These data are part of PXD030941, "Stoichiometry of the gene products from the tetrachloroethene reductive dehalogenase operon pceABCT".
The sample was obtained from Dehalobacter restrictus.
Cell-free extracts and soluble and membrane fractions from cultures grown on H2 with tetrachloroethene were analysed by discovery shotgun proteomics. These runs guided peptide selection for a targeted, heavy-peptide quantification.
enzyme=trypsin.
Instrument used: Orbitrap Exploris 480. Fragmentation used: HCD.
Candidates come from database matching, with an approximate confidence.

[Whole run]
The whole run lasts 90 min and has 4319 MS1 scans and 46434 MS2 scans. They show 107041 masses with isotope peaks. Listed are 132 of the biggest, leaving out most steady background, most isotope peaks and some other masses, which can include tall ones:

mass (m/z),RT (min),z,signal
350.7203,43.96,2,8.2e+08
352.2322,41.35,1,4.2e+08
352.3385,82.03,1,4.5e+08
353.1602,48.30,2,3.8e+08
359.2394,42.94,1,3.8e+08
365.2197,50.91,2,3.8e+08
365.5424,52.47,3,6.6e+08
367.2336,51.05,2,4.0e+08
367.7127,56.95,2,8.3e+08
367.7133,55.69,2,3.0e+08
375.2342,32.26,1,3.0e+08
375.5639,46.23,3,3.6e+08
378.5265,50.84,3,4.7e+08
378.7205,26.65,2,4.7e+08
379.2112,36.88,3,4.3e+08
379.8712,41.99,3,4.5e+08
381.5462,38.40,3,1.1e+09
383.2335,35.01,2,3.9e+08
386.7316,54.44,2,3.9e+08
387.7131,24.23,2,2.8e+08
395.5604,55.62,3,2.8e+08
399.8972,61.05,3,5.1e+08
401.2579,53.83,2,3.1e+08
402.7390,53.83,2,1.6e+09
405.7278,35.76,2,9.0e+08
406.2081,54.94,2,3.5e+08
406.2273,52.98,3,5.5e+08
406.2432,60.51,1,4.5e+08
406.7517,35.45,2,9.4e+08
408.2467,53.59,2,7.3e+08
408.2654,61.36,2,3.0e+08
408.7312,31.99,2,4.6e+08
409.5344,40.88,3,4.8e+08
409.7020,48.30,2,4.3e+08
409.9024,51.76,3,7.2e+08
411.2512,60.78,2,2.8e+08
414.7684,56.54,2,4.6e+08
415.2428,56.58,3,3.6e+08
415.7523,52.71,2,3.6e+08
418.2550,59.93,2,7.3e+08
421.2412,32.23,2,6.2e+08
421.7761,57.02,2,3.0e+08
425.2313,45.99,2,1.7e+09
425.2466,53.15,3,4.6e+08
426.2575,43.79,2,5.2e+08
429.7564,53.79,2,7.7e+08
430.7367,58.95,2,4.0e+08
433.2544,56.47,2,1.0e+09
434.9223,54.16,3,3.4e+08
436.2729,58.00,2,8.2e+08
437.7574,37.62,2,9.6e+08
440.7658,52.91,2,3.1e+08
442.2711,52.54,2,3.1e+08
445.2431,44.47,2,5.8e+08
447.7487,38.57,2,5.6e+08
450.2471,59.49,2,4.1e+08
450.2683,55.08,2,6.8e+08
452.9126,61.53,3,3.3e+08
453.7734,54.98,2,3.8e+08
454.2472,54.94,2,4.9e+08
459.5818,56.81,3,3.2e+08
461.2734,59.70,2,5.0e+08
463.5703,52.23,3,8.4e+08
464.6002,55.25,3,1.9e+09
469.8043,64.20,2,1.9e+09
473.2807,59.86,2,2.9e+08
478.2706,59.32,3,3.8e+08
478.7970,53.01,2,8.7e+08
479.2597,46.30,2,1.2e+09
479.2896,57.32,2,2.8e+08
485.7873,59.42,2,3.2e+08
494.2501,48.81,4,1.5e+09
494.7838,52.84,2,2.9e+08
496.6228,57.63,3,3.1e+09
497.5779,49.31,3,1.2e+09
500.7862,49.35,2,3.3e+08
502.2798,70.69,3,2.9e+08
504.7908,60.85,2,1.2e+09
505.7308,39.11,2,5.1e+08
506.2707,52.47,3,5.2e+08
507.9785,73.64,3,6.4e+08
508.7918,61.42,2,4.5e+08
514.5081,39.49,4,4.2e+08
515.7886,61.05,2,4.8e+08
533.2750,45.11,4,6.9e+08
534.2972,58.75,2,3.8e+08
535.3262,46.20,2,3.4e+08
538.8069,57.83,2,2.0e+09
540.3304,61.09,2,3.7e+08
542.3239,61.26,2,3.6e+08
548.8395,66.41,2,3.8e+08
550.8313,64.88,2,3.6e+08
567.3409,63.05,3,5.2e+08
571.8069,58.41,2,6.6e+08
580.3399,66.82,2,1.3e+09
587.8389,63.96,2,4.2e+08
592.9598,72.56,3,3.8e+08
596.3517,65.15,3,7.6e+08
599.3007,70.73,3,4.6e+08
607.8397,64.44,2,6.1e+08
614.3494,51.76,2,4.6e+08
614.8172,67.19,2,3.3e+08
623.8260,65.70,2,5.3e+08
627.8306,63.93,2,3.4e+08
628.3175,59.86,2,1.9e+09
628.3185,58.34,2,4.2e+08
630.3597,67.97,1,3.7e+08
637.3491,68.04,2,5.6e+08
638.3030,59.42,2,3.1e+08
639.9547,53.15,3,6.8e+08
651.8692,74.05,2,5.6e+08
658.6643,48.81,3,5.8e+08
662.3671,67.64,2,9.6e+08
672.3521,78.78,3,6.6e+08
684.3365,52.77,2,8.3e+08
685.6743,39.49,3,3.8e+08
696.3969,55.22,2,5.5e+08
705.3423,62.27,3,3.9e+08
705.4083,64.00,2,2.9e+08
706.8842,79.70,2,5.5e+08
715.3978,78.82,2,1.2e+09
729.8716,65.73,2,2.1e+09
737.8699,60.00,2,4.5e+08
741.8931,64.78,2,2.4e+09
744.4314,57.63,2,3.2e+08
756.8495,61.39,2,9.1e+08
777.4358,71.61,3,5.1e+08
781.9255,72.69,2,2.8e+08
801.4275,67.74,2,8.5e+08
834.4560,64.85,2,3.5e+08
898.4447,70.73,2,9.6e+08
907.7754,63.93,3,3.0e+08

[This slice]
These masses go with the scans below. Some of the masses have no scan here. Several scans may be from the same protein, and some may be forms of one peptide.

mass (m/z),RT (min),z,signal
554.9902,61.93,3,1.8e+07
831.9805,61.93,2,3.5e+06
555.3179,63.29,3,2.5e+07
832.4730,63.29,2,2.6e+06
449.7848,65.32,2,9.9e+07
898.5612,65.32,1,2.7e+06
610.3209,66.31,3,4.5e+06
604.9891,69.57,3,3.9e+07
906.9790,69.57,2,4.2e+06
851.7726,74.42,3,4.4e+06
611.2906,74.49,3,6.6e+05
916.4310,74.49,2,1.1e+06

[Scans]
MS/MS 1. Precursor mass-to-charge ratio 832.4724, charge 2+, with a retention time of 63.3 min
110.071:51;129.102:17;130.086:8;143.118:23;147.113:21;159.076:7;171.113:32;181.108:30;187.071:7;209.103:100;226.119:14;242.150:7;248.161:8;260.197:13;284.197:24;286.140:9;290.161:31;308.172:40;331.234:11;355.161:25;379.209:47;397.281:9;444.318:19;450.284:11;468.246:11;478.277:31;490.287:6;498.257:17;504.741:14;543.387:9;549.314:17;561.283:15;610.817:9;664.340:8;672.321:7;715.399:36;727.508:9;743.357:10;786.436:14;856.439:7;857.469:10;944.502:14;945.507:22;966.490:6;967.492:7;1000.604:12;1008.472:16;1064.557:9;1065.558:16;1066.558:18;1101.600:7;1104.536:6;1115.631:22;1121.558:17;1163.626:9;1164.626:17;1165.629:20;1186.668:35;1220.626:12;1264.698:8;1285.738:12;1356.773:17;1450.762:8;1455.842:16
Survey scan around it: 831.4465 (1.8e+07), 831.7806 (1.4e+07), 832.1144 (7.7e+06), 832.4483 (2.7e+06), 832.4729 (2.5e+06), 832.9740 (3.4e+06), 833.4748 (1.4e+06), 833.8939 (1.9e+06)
Putative peptide: HAVAVAN[Deamidated]GTDALVLALK (99%)
Fragment annotation:
110.071:51 <imm(H)>;129.102:17 <y1-H2O>;130.086:8 <y1-NH3>;143.118:23 <int AV-CO>;147.113:21 <y1>;159.076:7 <int GT>;171.113:32 <int AV>;181.108:30 <a2>;187.071:7 <int AN[Deamidated]>;209.103:100 <b2>;226.119:14 <?>;242.150:7 <int AVA>;248.161:8 <?>;260.197:13 <y2>;284.197:24 <int ALV>;286.140:9 <int VAN[Deamidated]>;290.161:31 <b3-H2O>;308.172:40 <b3>;331.234:11 <y3>;355.161:25 <?>;379.209:47 <b4>;397.281:9 <int ALVL>;444.318:19 <y4>;450.284:11 <a5>;468.246:11 <?>;478.277:31 <b5>;490.287:6 <?>;498.257:17 <?>;504.741:14 <b11²⁺>;543.387:9 <y5>;549.314:17 <b6>;561.283:15 <b12²⁺>;610.817:9 <b13²⁺>;664.340:8 <b7>;672.321:7 <?>;715.399:36 <?>;727.508:9 <y7>;743.357:10 <?>;786.436:14 <?>;856.439:7 <?>;857.469:10 <?>;944.502:14 <?>;945.507:22 <?>;966.490:6 <?>;967.492:7 <?>;1000.604:12 <y10>;1008.472:16 <b11>;1064.557:9 <?>;1065.558:16 <?>;1066.558:18 <?>;1101.600:7 <?>;1104.536:6 <b12-NH3>;1115.631:22 <y11>;1121.558:17 <b12>;1163.626:9 <?>;1164.626:17 <?>;1165.629:20 <?>;1186.668:35 <y12>;1220.626:12 <b13>;1264.698:8 <?>;1285.738:12 <y13>;1356.773:17 <y14>;1450.762:8 <?>;1455.842:16 <y15>

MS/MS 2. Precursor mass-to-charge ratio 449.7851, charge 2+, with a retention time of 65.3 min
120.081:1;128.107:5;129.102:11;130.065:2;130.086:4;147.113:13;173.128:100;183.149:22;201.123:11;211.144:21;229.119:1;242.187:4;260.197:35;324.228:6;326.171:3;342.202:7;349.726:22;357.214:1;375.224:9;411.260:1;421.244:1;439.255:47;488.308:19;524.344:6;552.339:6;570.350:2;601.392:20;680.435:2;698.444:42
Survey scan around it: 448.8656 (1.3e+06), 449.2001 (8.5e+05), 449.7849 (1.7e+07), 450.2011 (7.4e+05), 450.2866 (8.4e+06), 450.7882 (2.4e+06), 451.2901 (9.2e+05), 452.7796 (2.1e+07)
Putative peptide: SIPLLDLK (99%)
Fragment annotation:
120.081:1 <?>;128.107:5 <?>;129.102:11 <y1-H2O>;130.065:2 <?>;130.086:4 <y1-NH3>;147.113:13 <y1>;173.128:100 <a2>;183.149:22 <int IP-CO>;201.123:11 <b2>;211.144:21 <int IP>;229.119:1 <int LD>;242.187:4 <y2-H2O>;260.197:35 <y2>;324.228:6 <int IPL>;326.171:3 <?>;342.202:7 <int LLD>;349.726:22 <y6²⁺>;357.214:1 <y3-H2O>;375.224:9 <y3>;411.260:1 <b4>;421.244:1 <?>;439.255:47 <int PLLD>;488.308:19 <y4>;524.344:6 <b5>;552.339:6 <int PLLDL>;570.350:2 <?>;601.392:20 <y5>;680.435:2 <y6-H2O>;698.444:42 <y6>

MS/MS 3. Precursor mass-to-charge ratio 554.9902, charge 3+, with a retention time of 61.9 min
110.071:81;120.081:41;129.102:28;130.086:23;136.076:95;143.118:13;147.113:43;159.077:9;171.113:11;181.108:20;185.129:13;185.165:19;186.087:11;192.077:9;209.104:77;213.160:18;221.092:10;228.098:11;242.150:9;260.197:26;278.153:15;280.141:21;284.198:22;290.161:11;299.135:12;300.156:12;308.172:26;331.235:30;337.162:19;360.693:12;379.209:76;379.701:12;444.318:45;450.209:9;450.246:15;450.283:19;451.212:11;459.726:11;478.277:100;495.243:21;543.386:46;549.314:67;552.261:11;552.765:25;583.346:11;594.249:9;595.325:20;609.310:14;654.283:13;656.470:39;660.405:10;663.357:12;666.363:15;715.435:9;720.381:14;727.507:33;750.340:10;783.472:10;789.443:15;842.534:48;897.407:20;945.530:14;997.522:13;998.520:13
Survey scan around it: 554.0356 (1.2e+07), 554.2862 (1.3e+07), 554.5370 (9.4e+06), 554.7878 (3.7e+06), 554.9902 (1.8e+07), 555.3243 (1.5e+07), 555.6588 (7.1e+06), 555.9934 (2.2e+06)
Relative to scan 1, the neutral mass is about 0.98 Da lighter. Shared peaks include scan 1's b5, b6, y1, y2, y3, y4, y5 and y7. Moved by the same mass: that scan's b7 to 663.357.
Putative peptide: HAVAVANGTDALVLALK (99%)
Fragment annotation:
110.071:81 <imm(H)>;120.081:41 <?>;129.102:28 <y1-H2O>;130.086:23 <y1-NH3>;136.076:95 <?>;143.118:13 <int AV-CO>;147.113:43 <y1>;159.077:9 <int GT>;171.113:11 <int AV>;181.108:20 <a2>;185.129:13 <int AL>;185.165:19 <int LV-CO>;186.087:11 <int AN>;192.077:9 <?>;209.104:77 <b2>;213.160:18 <int LV>;221.092:10 <?>;228.098:11 <?>;242.150:9 <int AVA>;260.197:26 <y2>;278.153:15 <?>;280.141:21 <?>;284.198:22 <int ALV>;290.161:11 <b3-H2O>;299.135:12 <?>;300.156:12 <int DAL>;308.172:26 <b3>;331.235:30 <y3>;337.162:19 <?>;360.693:12 <b8²⁺>;379.209:76 <b4>;379.701:12 <?>;444.318:45 <y4>;450.209:9 <?>;450.246:15 <?>;450.283:19 <a5>;451.212:11 <?>;459.726:11 <b10-H2O²⁺>;478.277:100 <b5>;495.243:21 <b11-H2O²⁺>;543.386:46 <y5>;549.314:67 <b6>;552.261:11 <?>;552.765:25 <?>;583.346:11 <?>;594.249:9 <?>;595.325:20 <?>;609.310:14 <?>;654.283:13 <?>;656.470:39 <y6>;660.405:10 <?>;663.357:12 <b7>;666.363:15 <?>;715.435:9 <?>;720.381:14 <b8>;727.507:33 <y7>;750.340:10 <?>;783.472:10 <?>;789.443:15 <?>;842.534:48 <y8>;897.407:20 <?>;945.530:14 <?>;997.522:13 <?>;998.520:13 <?>

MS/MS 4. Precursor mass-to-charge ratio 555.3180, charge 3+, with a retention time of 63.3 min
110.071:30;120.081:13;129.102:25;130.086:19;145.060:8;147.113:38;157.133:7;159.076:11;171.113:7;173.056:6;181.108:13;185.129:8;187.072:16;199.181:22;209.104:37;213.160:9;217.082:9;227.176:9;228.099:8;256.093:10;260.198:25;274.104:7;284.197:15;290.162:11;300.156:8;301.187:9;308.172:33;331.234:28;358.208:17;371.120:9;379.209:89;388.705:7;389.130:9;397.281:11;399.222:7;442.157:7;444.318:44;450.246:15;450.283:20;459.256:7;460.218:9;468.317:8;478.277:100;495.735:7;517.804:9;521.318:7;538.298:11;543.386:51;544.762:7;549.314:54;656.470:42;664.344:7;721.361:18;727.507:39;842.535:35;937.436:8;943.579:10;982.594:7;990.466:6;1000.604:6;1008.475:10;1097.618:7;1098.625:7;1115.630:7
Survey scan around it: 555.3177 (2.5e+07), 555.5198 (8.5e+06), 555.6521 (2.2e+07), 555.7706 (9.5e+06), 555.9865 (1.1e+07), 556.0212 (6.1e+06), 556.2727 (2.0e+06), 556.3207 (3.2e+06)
Same neutral mass as scan 1, in a different charge state and at about the same time. Shared peaks include scan 1's y1, y2, y3, y4, y5, y7, y10 and y11.
Putative peptide: HAVAVAN[Deamidated]GTDALVLALK (99%)
Fragment annotation:
110.071:30 <imm(H)>;120.081:13 <?>;129.102:25 <y1-H2O>;130.086:19 <y1-NH3>;145.060:8 <int N[Deamidated]G-CO>;147.113:38 <y1>;157.133:7 <int AL-CO>;159.076:11 <int GT>;171.113:7 <int AV>;173.056:6 <int N[Deamidated]G>;181.108:13 <a2>;185.129:8 <int AL>;187.072:16 <int AN[Deamidated]>;199.181:22 <?>;209.104:37 <b2>;213.160:9 <int LV>;217.082:9 <int TD>;227.176:9 <?>;228.099:8 <?>;256.093:10 <int N[Deamidated]GT-H2O>;260.198:25 <y2>;274.104:7 <int N[Deamidated]GT>;284.197:15 <int ALV>;290.162:11 <b3-H2O>;300.156:8 <int DAL>;301.187:9 <?>;308.172:33 <b3>;331.234:28 <y3>;358.208:17 <?>;371.120:9 <?>;379.209:89 <b4>;388.705:7 <?>;389.130:9 <int N[Deamidated]GTD>;397.281:11 <int ALVL>;399.222:7 <int DALV>;442.157:7 <?>;444.318:44 <y4>;450.246:15 <?>;450.283:20 <a5>;459.256:7 <?>;460.218:9 <b10-H2O²⁺>;468.317:8 <?>;478.277:100 <b5>;495.735:7 <b11-H2O²⁺>;517.804:9 <?>;521.318:7 <a6>;538.298:11 <?>;543.386:51 <y5>;544.762:7 <?>;549.314:54 <b6>;656.470:42 <y6>;664.344:7 <b7>;721.361:18 <b8>;727.507:39 <y7>;842.535:35 <y8>;937.436:8 <b10>;943.579:10 <y9>;982.594:7 <y10-H2O>;990.466:6 <b11-H2O>;1000.604:6 <y10>;1008.475:10 <b11>;1097.618:7 <y11-H2O>;1098.625:7 <y11-H2O isotope>;1115.630:7 <y11>

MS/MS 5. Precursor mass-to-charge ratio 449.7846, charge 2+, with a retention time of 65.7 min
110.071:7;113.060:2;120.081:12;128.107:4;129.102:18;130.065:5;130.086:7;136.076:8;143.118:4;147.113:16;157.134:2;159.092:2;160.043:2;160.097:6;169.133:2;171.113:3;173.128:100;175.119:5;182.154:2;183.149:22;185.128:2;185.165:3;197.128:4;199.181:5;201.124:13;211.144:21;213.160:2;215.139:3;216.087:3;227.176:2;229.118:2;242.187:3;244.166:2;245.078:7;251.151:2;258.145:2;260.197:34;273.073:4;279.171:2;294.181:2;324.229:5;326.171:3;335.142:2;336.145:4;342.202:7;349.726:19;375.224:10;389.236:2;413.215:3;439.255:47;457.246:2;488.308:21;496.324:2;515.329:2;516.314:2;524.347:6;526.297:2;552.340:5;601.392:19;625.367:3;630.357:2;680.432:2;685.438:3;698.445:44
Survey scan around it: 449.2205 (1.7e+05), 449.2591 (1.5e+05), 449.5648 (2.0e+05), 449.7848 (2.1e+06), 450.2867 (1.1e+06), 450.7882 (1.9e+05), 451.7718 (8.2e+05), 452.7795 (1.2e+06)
The same precursor as scan 2 and at about the same time. The peaks in common include scan 2's b5, y1, y2, y3, y4, y5, y6 and y6²⁺.
Putative peptide: SIPLLDLK (99%)
Fragment annotation:
110.071:7 <?>;113.060:2 <?>;120.081:12 <?>;128.107:4 <?>;129.102:18 <y1-H2O>;130.065:5 <?>;130.086:7 <y1-NH3>;136.076:8 <?>;143.118:4 <?>;147.113:16 <y1>;157.134:2 <?>;159.092:2 <?>;160.043:2 <?>;160.097:6 <?>;169.133:2 <?>;171.113:3 <?>;173.128:100 <a2>;175.119:5 <?>;182.154:2 <?>;183.149:22 <int IP-CO>;185.128:2 <?>;185.165:3 <?>;197.128:4 <?>;199.181:5 <int LL-CO>;201.124:13 <b2>;211.144:21 <int IP>;213.160:2 <?>;215.139:3 <?>;216.087:3 <?>;227.176:2 <int LL>;229.118:2 <int LD>;242.187:3 <y2-H2O>;244.166:2 <?>;245.078:7 <?>;251.151:2 <?>;258.145:2 <?>;260.197:34 <y2>;273.073:4 <?>;279.171:2 <?>;294.181:2 <?>;324.229:5 <int IPL>;326.171:3 <?>;335.142:2 <?>;336.145:4 <?>;342.202:7 <int LLD>;349.726:19 <y6²⁺>;375.224:10 <y3>;389.236:2 <?>;413.215:3 <?>;439.255:47 <int PLLD>;457.246:2 <?>;488.308:21 <y4>;496.324:2 <?>;515.329:2 <?>;516.314:2 <?>;524.347:6 <b5>;526.297:2 <?>;552.340:5 <int PLLDL>;601.392:19 <y5>;625.367:3 <?>;630.357:2 <?>;680.432:2 <y6-H2O>;685.438:3 <?>;698.445:44 <y6>

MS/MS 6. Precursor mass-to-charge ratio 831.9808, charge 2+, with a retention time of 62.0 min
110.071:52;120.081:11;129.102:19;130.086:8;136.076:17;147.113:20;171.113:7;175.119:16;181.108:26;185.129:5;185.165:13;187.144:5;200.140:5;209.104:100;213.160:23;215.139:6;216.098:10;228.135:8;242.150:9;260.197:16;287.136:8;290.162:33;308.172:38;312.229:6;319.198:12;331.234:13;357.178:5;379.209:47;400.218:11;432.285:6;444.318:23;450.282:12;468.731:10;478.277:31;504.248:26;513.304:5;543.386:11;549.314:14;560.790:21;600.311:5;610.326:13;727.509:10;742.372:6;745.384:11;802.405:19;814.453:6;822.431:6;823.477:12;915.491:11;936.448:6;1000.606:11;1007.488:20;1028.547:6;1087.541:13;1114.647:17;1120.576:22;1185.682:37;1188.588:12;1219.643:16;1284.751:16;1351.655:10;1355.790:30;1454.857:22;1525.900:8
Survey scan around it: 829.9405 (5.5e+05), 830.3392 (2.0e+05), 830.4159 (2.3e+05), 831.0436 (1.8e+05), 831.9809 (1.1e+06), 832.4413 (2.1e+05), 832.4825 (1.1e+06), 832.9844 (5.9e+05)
The same neutral mass as scan 3, at another charge and at about the same time. Recurring here: scan 3's b5, b6, y1, y2, y3, y4, y5 and y7.
Putative peptide: HAVAVANGTDALVLALK (99%)
Fragment annotation:
110.071:52 <imm(H)>;120.081:11 <?>;129.102:19 <y1-H2O>;130.086:8 <y1-NH3>;136.076:17 <?>;147.113:20 <y1>;171.113:7 <int AV>;175.119:16 <?>;181.108:26 <a2>;185.129:5 <int AL>;185.165:13 <?>;187.144:5 <?>;200.140:5 <?>;209.104:100 <b2>;213.160:23 <?>;215.139:6 <?>;216.098:10 <?>;228.135:8 <?>;242.150:9 <int AVA>;260.197:16 <y2>;287.136:8 <?>;290.162:33 <b3-H2O>;308.172:38 <b3>;312.229:6 <?>;319.198:12 <?>;331.234:13 <y3>;357.178:5 <?>;379.209:47 <b4>;400.218:11 <?>;432.285:6 <?>;444.318:23 <y4>;450.282:12 <a5>;468.731:10 <b10²⁺>;478.277:31 <b5>;504.248:26 <b11²⁺>;513.304:5 <?>;543.386:11 <y5>;549.314:14 <b6>;560.790:21 <b12²⁺>;600.311:5 <?>;610.326:13 <b13²⁺>;727.509:10 <y7>;742.372:6 <?>;745.384:11 <?>;802.405:19 <?>;814.453:6 <?>;822.431:6 <?>;823.477:12 <?>;915.491:11 <?>;936.448:6 <b10>;1000.606:11 <y10>;1007.488:20 <b11>;1028.547:6 <?>;1087.541:13 <?>;1114.647:17 <y11>;1120.576:22 <b12>;1185.682:37 <y12>;1188.588:12 <?>;1219.643:16 <b13>;1284.751:16 <y13>;1351.655:10 <?>;1355.790:30 <y14>;1454.857:22 <y15>;1525.900:8 <y16>
Probable second peptide in the scan: VLVYTGDLGPASDLSR [z=2] - y1 175.119, b2 213.160, b3 312.229, y7 745.384, y8 802.405, y9 915.491, y11 1087.541, y12 1188.588, y13 1351.655

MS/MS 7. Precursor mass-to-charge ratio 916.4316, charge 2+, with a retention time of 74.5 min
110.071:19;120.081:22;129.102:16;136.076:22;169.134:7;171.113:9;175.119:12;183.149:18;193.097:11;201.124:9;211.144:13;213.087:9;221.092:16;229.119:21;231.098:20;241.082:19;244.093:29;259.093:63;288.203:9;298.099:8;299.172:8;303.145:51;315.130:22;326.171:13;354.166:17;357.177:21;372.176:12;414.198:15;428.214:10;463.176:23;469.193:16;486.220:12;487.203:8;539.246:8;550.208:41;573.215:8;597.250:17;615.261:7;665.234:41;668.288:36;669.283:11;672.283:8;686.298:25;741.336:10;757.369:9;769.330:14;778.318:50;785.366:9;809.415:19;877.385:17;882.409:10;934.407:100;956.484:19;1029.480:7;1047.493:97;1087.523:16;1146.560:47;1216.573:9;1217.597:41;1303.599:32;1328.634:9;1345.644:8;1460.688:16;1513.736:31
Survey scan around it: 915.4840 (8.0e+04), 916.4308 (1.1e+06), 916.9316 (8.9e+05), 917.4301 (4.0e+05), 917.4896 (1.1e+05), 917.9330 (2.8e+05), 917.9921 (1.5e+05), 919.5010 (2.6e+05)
Putative peptide: EEIDQAVLGVLDSC[Carbamidomethyl]HF (99%)
Fragment annotation:
110.071:19 <imm(H)>;120.081:22 <imm(F)>;129.102:16 <?>;136.076:22 <?>;169.134:7 <?>;171.113:9 <int AV>;175.119:12 <?>;183.149:18 <?>;193.097:11 <?>;201.124:9 <int ID-CO>;211.144:13 <?>;213.087:9 <?>;221.092:16 <?>;229.119:21 <int ID>;231.098:20 <a2>;241.082:19 <b2-H2O>;244.093:29 <int DQ>;259.093:63 <b2>;288.203:9 <?>;298.099:8 <int C[Carbamidomethyl]H>;299.172:8 <int QAV>;303.145:51 <y2>;315.130:22 <int DQA>;326.171:13 <?>;354.166:17 <b3-H2O>;357.177:21 <int IDQ>;372.176:12 <b3>;414.198:15 <int DQAV>;428.214:10 <int IDQA>;463.176:23 <y3>;469.193:16 <b4-H2O>;486.220:12 <int EIDQ>;487.203:8 <b4>;539.246:8 <?>;550.208:41 <y4>;573.215:8 <?>;597.250:17 <b5-H2O>;615.261:7 <b5>;665.234:41 <y5>;668.288:36 <b6-H2O>;669.283:11 <?>;672.283:8 <?>;686.298:25 <b6>;741.336:10 <?>;757.369:9 <a7>;769.330:14 <?>;778.318:50 <y6>;785.366:9 <b7>;809.415:19 <?>;877.385:17 <y7>;882.409:10 <?>;934.407:100 <y8>;956.484:19 <?>;1029.480:7 <y9-H2O>;1047.493:97 <y9>;1087.523:16 <?>;1146.560:47 <y10>;1216.573:9 <?>;1217.597:41 <y11>;1303.599:32 <?>;1328.634:9 <y12-NH3>;1345.644:8 <y12>;1460.688:16 <y13>;1513.736:31 <?>

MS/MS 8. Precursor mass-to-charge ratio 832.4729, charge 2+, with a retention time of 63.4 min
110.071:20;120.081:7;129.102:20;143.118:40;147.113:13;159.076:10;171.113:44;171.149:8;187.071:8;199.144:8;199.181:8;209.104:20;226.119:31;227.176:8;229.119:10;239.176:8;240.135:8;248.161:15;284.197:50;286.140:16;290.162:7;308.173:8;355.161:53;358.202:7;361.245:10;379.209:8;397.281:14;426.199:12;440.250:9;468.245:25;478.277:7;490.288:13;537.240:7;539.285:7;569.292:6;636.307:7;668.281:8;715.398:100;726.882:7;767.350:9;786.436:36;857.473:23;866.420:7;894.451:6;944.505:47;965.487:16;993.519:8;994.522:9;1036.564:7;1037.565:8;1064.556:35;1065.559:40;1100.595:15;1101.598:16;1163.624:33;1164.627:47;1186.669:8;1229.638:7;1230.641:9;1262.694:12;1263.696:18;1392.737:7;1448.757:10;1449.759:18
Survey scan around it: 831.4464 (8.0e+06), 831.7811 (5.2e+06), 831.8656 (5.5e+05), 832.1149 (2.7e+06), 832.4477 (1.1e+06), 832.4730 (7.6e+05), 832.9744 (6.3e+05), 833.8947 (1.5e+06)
Putative peptide: HAVAVAN[Deamidated]GTDALVLALK (40%)
Fragment annotation:
110.071:20 <imm(H)>;120.081:7 <?>;129.102:20 <y1-H2O>;143.118:40 <?>;147.113:13 <y1>;159.076:10 <?>;171.113:44 <?>;171.149:8 <?>;187.071:8 <?>;199.144:8 <?>;199.181:8 <?>;209.104:20 <b2>;226.119:31 <?>;227.176:8 <?>;229.119:10 <?>;239.176:8 <?>;240.135:8 <?>;248.161:15 <?>;284.197:50 <?>;286.140:16 <?>;290.162:7 <b3-H2O>;308.173:8 <b3>;355.161:53 <?>;358.202:7 <?>;361.245:10 <?>;379.209:8 <b4>;397.281:14 <?>;426.199:12 <?>;440.250:9 <?>;468.245:25 <?>;478.277:7 <b5>;490.288:13 <?>;537.240:7 <?>;539.285:7 <?>;569.292:6 <?>;636.307:7 <?>;668.281:8 <?>;715.398:100 <?>;726.882:7 <?>;767.350:9 <?>;786.436:36 <?>;857.473:23 <?>;866.420:7 <?>;894.451:6 <?>;944.505:47 <?>;965.487:16 <?>;993.519:8 <?>;994.522:9 <?>;1036.564:7 <?>;1037.565:8 <?>;1064.556:35 <?>;1065.559:40 <?>;1100.595:15 <?>;1101.598:16 <?>;1163.624:33 <?>;1164.627:47 <?>;1186.669:8 <y12>;1229.638:7 <?>;1230.641:9 <?>;1262.694:12 <?>;1263.696:18 <?>;1392.737:7 <?>;1448.757:10 <?>;1449.759:18 <?>

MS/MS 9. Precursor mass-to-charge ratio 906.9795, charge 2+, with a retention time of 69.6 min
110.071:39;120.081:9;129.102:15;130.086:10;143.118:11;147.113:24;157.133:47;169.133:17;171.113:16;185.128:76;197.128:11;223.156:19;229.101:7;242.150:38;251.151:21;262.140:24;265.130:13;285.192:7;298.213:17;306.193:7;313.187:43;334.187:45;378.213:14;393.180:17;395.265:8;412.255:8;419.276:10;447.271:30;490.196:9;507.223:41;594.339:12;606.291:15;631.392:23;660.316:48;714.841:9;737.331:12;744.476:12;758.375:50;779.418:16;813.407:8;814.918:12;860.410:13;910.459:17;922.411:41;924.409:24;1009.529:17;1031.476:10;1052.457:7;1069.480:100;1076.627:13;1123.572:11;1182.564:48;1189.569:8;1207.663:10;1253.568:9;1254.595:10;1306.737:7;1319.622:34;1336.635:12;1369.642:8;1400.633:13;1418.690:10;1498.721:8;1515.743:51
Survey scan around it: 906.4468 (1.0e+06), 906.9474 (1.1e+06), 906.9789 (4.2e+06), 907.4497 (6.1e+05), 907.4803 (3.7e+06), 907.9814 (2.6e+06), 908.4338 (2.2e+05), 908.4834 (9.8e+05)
Putative peptide: AIIPVHIFGQMVNMDK (99%)
Fragment annotation:
110.071:39 <imm(H)>;120.081:9 <imm(F)>;129.102:15 <y1-H2O>;130.086:10 <y1-NH3>;143.118:11 <?>;147.113:24 <y1>;157.133:47 <a2>;169.133:17 <int PV-CO>;171.113:16 <?>;185.128:76 <b2>;197.128:11 <int PV>;223.156:19 <int HI-CO>;229.101:7 <?>;242.150:38 <?>;251.151:21 <int HI>;262.140:24 <y2>;265.130:13 <?>;285.192:7 <?>;298.213:17 <b3>;306.193:7 <?>;313.187:43 <?>;334.187:45 <int PVH>;378.213:14 <?>;393.180:17 <y3>;395.265:8 <b4>;412.255:8 <?>;419.276:10 <?>;447.271:30 <int IPVH>;490.196:9 <y4-NH3>;507.223:41 <y4>;594.339:12 <int PVHIF>;606.291:15 <y5>;631.392:23 <b6>;660.316:48 <y11²⁺>;714.841:9 <?>;737.331:12 <y6>;744.476:12 <b7>;758.375:50 <y13²⁺>;779.418:16 <?>;813.407:8 <?>;814.918:12 <y14²⁺>;860.410:13 <?>;910.459:17 <?>;922.411:41 <y8>;924.409:24 <?>;1009.529:17 <?>;1031.476:10 <?>;1052.457:7 <y9-NH3>;1069.480:100 <y9>;1076.627:13 <b10>;1123.572:11 <?>;1182.564:48 <y10>;1189.569:8 <?>;1207.663:10 <b11>;1253.568:9 <?>;1254.595:10 <?>;1306.737:7 <b12>;1319.622:34 <y11>;1336.635:12 <?>;1369.642:8 <?>;1400.633:13 <?>;1418.690:10 <y12>;1498.721:8 <y13-NH3>;1515.743:51 <y13>
Probable second peptide in the scan: AVAAVFDTISQAM[Oxidation]ASGEK [z=2] - b2 171.113, b3 242.150, b4 313.187, b5 412.255, y9 924.409, y12 1253.568, y13 1400.633

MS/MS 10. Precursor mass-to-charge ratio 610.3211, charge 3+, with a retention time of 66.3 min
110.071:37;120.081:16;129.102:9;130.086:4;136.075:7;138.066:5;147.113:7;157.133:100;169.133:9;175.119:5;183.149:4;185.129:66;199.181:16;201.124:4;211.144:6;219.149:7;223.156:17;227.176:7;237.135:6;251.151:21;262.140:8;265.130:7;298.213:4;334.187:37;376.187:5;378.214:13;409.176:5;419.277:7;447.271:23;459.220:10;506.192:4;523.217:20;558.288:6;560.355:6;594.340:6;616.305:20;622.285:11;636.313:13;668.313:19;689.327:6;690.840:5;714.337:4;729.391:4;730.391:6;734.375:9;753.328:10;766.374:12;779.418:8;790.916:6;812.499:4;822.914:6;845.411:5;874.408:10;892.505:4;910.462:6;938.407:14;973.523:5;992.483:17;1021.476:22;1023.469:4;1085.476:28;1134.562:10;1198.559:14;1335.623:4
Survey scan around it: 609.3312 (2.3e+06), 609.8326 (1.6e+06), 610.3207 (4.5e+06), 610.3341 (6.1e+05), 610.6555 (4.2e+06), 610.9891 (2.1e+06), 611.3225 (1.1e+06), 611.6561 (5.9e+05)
Relative to scan 9, the neutral mass is about 16.00 Da heavier. Shared peaks include that scan's b2, b3, y1 and y2. Moved by the same mass: that scan's y3 to 409.176, y4 to 523.217, y5 to 622.285, y6 to 753.328, y8 to 938.407.
Putative peptide: AIIPVHIFGQMVNM[Oxidation]DK (99%)
Fragment annotation:
110.071:37 <imm(H)>;120.081:16 <imm(F)>;129.102:9 <y1-H2O>;130.086:4 <y1-NH3>;136.075:7 <?>;138.066:5 <?>;147.113:7 <y1>;157.133:100 <a2>;169.133:9 <?>;175.119:5 <?>;183.149:4 <int IP-CO>;185.129:66 <b2>;199.181:16 <int II-CO>;201.124:4 <?>;211.144:6 <int IP>;219.149:7 <?>;223.156:17 <int HI-CO>;227.176:7 <int II>;237.135:6 <int VH>;251.151:21 <int HI>;262.140:8 <y2>;265.130:7 <?>;298.213:4 <b3>;334.187:37 <int PVH>;376.187:5 <?>;378.214:13 <?>;409.176:5 <y3>;419.277:7 <?>;447.271:23 <int IPVH>;459.220:10 <y4-CH4SO>;506.192:4 <y4-NH3>;523.217:20 <y4>;558.288:6 <y5-CH4SO>;560.355:6 <?>;594.340:6 <int PVHIF>;616.305:20 <?>;622.285:11 <y5>;636.313:13 <y11-CH4SO²⁺>;668.313:19 <y11²⁺>;689.327:6 <y6-CH4SO>;690.840:5 <?>;714.337:4 <?>;729.391:4 <?>;730.391:6 <?>;734.375:9 <y13-CH4SO²⁺>;753.328:10 <y6>;766.374:12 <y13²⁺>;779.418:8 <?>;790.916:6 <y14-CH4SO²⁺>;812.499:4 <?>;822.914:6 <y14²⁺>;845.411:5 <?>;874.408:10 <y8-CH4SO>;892.505:4 <?>;910.462:6 <?>;938.407:14 <y8>;973.523:5 <?>;992.483:17 <?>;1021.476:22 <y9-CH4SO>;1023.469:4 <?>;1085.476:28 <y9>;1134.562:10 <y10-CH4SO>;1198.559:14 <y10>;1335.623:4 <y11>

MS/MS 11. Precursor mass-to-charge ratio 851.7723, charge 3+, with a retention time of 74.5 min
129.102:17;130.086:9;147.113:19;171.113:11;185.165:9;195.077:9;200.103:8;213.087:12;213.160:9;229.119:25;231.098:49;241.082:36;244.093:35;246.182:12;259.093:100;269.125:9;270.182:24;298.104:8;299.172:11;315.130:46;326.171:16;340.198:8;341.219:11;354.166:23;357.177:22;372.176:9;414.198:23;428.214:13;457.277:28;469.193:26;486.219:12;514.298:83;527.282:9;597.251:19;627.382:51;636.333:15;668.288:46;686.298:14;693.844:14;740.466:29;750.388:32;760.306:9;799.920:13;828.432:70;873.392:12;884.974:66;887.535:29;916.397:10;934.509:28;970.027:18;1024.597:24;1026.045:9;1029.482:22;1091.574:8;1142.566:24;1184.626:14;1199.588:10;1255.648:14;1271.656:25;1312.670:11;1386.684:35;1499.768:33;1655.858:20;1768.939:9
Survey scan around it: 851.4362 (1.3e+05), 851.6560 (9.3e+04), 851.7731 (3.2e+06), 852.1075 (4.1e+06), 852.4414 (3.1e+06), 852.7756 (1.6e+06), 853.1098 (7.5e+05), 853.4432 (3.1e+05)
Against scan 7, this peptide measures about 721.45 Da heavier. Shared peaks include that scan's b2, b3 and b6. Moved by the same mass: that scan's y2 to 1024.597 (y9 here), y3 to 1184.626 (y10 here), y4 to 1271.656 (y11 here), y5 to 1386.684 (y12 here), y6 to 1499.768 (y13 here).
Putative peptide: EEIDQAVLGVLDSC[Carbamidomethyl]HFILGPNVK (99%)
Fragment annotation:
129.102:17 <y1-H2O>;130.086:9 <y1-NH3>;147.113:19 <y1>;171.113:11 <int AV>;185.165:9 <int VL-CO>;195.077:9 <?>;200.103:8 <int QA>;213.087:12 <?>;213.160:9 <int VL>;229.119:25 <int ID>;231.098:49 <a2>;241.082:36 <b2-H2O>;244.093:35 <int DQ>;246.182:12 <y2>;259.093:100 <b2>;269.125:9 <int GPN>;270.182:24 <int VLG>;298.104:8 <?>;299.172:11 <int QAV>;315.130:46 <int DQA>;326.171:16 <?>;340.198:8 <?>;341.219:11 <int AVLG>;354.166:23 <b3-H2O>;357.177:22 <int IDQ>;372.176:9 <b3>;414.198:23 <int DQAV>;428.214:13 <int IDQA>;457.277:28 <y4>;469.193:26 <b4-H2O>;486.219:12 <int EIDQ>;514.298:83 <y5>;527.282:9 <?>;597.251:19 <b5-H2O>;627.382:51 <y6>;636.333:15 <y11²⁺>;668.288:46 <b6-H2O>;686.298:14 <b6>;693.844:14 <y12²⁺>;740.466:29 <y7>;750.388:32 <y13²⁺>;760.306:9 <?>;799.920:13 <y14²⁺>;828.432:70 <y15²⁺>;873.392:12 <?>;884.974:66 <y16²⁺>;887.535:29 <y8>;916.397:10 <?>;934.509:28 <y17²⁺>;970.027:18 <y18²⁺>;1024.597:24 <y9>;1026.045:9 <?>;1029.482:22 <?>;1091.574:8 <y20²⁺>;1142.566:24 <?>;1184.626:14 <y10>;1199.588:10 <?>;1255.648:14 <?>;1271.656:25 <y11>;1312.670:11 <?>;1386.684:35 <y12>;1499.768:33 <y13>;1655.858:20 <y15>;1768.939:9 <y16>

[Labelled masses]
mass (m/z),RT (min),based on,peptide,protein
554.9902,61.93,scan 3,HAVAVANGTDALVLALK,Aminotransferase class I/II-fold pyridoxal phosphate-dependent enzyme (A0A857DMF5)
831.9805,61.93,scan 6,HAVAVANGTDALVLALK,Aminotransferase class I/II-fold pyridoxal phosphate-dependent enzyme (A0A857DMF5)
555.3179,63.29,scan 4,HAVAVAN[Deamidated]GTDALVLALK,Aminotransferase class I/II-fold pyridoxal phosphate-dependent enzyme (A0A857DMF5)
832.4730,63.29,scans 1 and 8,HAVAVAN[Deamidated]GTDALVLALK,Aminotransferase class I/II-fold pyridoxal phosphate-dependent enzyme (A0A857DMF5)
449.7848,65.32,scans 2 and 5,SIPLLDLK,Aminotransferase class I/II-fold pyridoxal phosphate-dependent enzyme (A0A857DMF5)
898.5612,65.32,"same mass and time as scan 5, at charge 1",SIPLLDLK,Aminotransferase class I/II-fold pyridoxal phosphate-dependent enzyme (A0A857DMF5)
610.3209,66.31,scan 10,AIIPVHIFGQMVNM[Oxidation]DK,Aminotransferase class I/II-fold pyridoxal phosphate-dependent enzyme (A0A857DMF5)
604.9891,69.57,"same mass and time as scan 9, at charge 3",AIIPVHIFGQMVNMDK,Aminotransferase class I/II-fold pyridoxal phosphate-dependent enzyme (A0A857DMF5)
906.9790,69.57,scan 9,AIIPVHIFGQMVNMDK,Aminotransferase class I/II-fold pyridoxal phosphate-dependent enzyme (A0A857DMF5)
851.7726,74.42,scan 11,EEIDQAVLGVLDSC[Carbamidomethyl]HFILGPNVK,Aminotransferase class I/II-fold pyridoxal phosphate-dependent enzyme (A0A857DMF5)
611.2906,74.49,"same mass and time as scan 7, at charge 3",EEIDQAVLGVLDSC[Carbamidomethyl]HF,Aminotransferase class I/II-fold pyridoxal phosphate-dependent enzyme (A0A857DMF5)
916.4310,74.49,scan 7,EEIDQAVLGVLDSC[Carbamidomethyl]HF,Aminotransferase class I/II-fold pyridoxal phosphate-dependent enzyme (A0A857DMF5)

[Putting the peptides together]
- Scans 1, 2, 3, 4, 5, 6, 7, 9, 10 and 11: 5 peptides of Aminotransferase class I/II-fold pyridoxal phosphate-dependent enzyme (GQ588_13355, A0A857DMF5). These scans cover residues 2-9, 17-39, 53-69 and 127-142 of its 372 residues. Scan 8 may belong here too.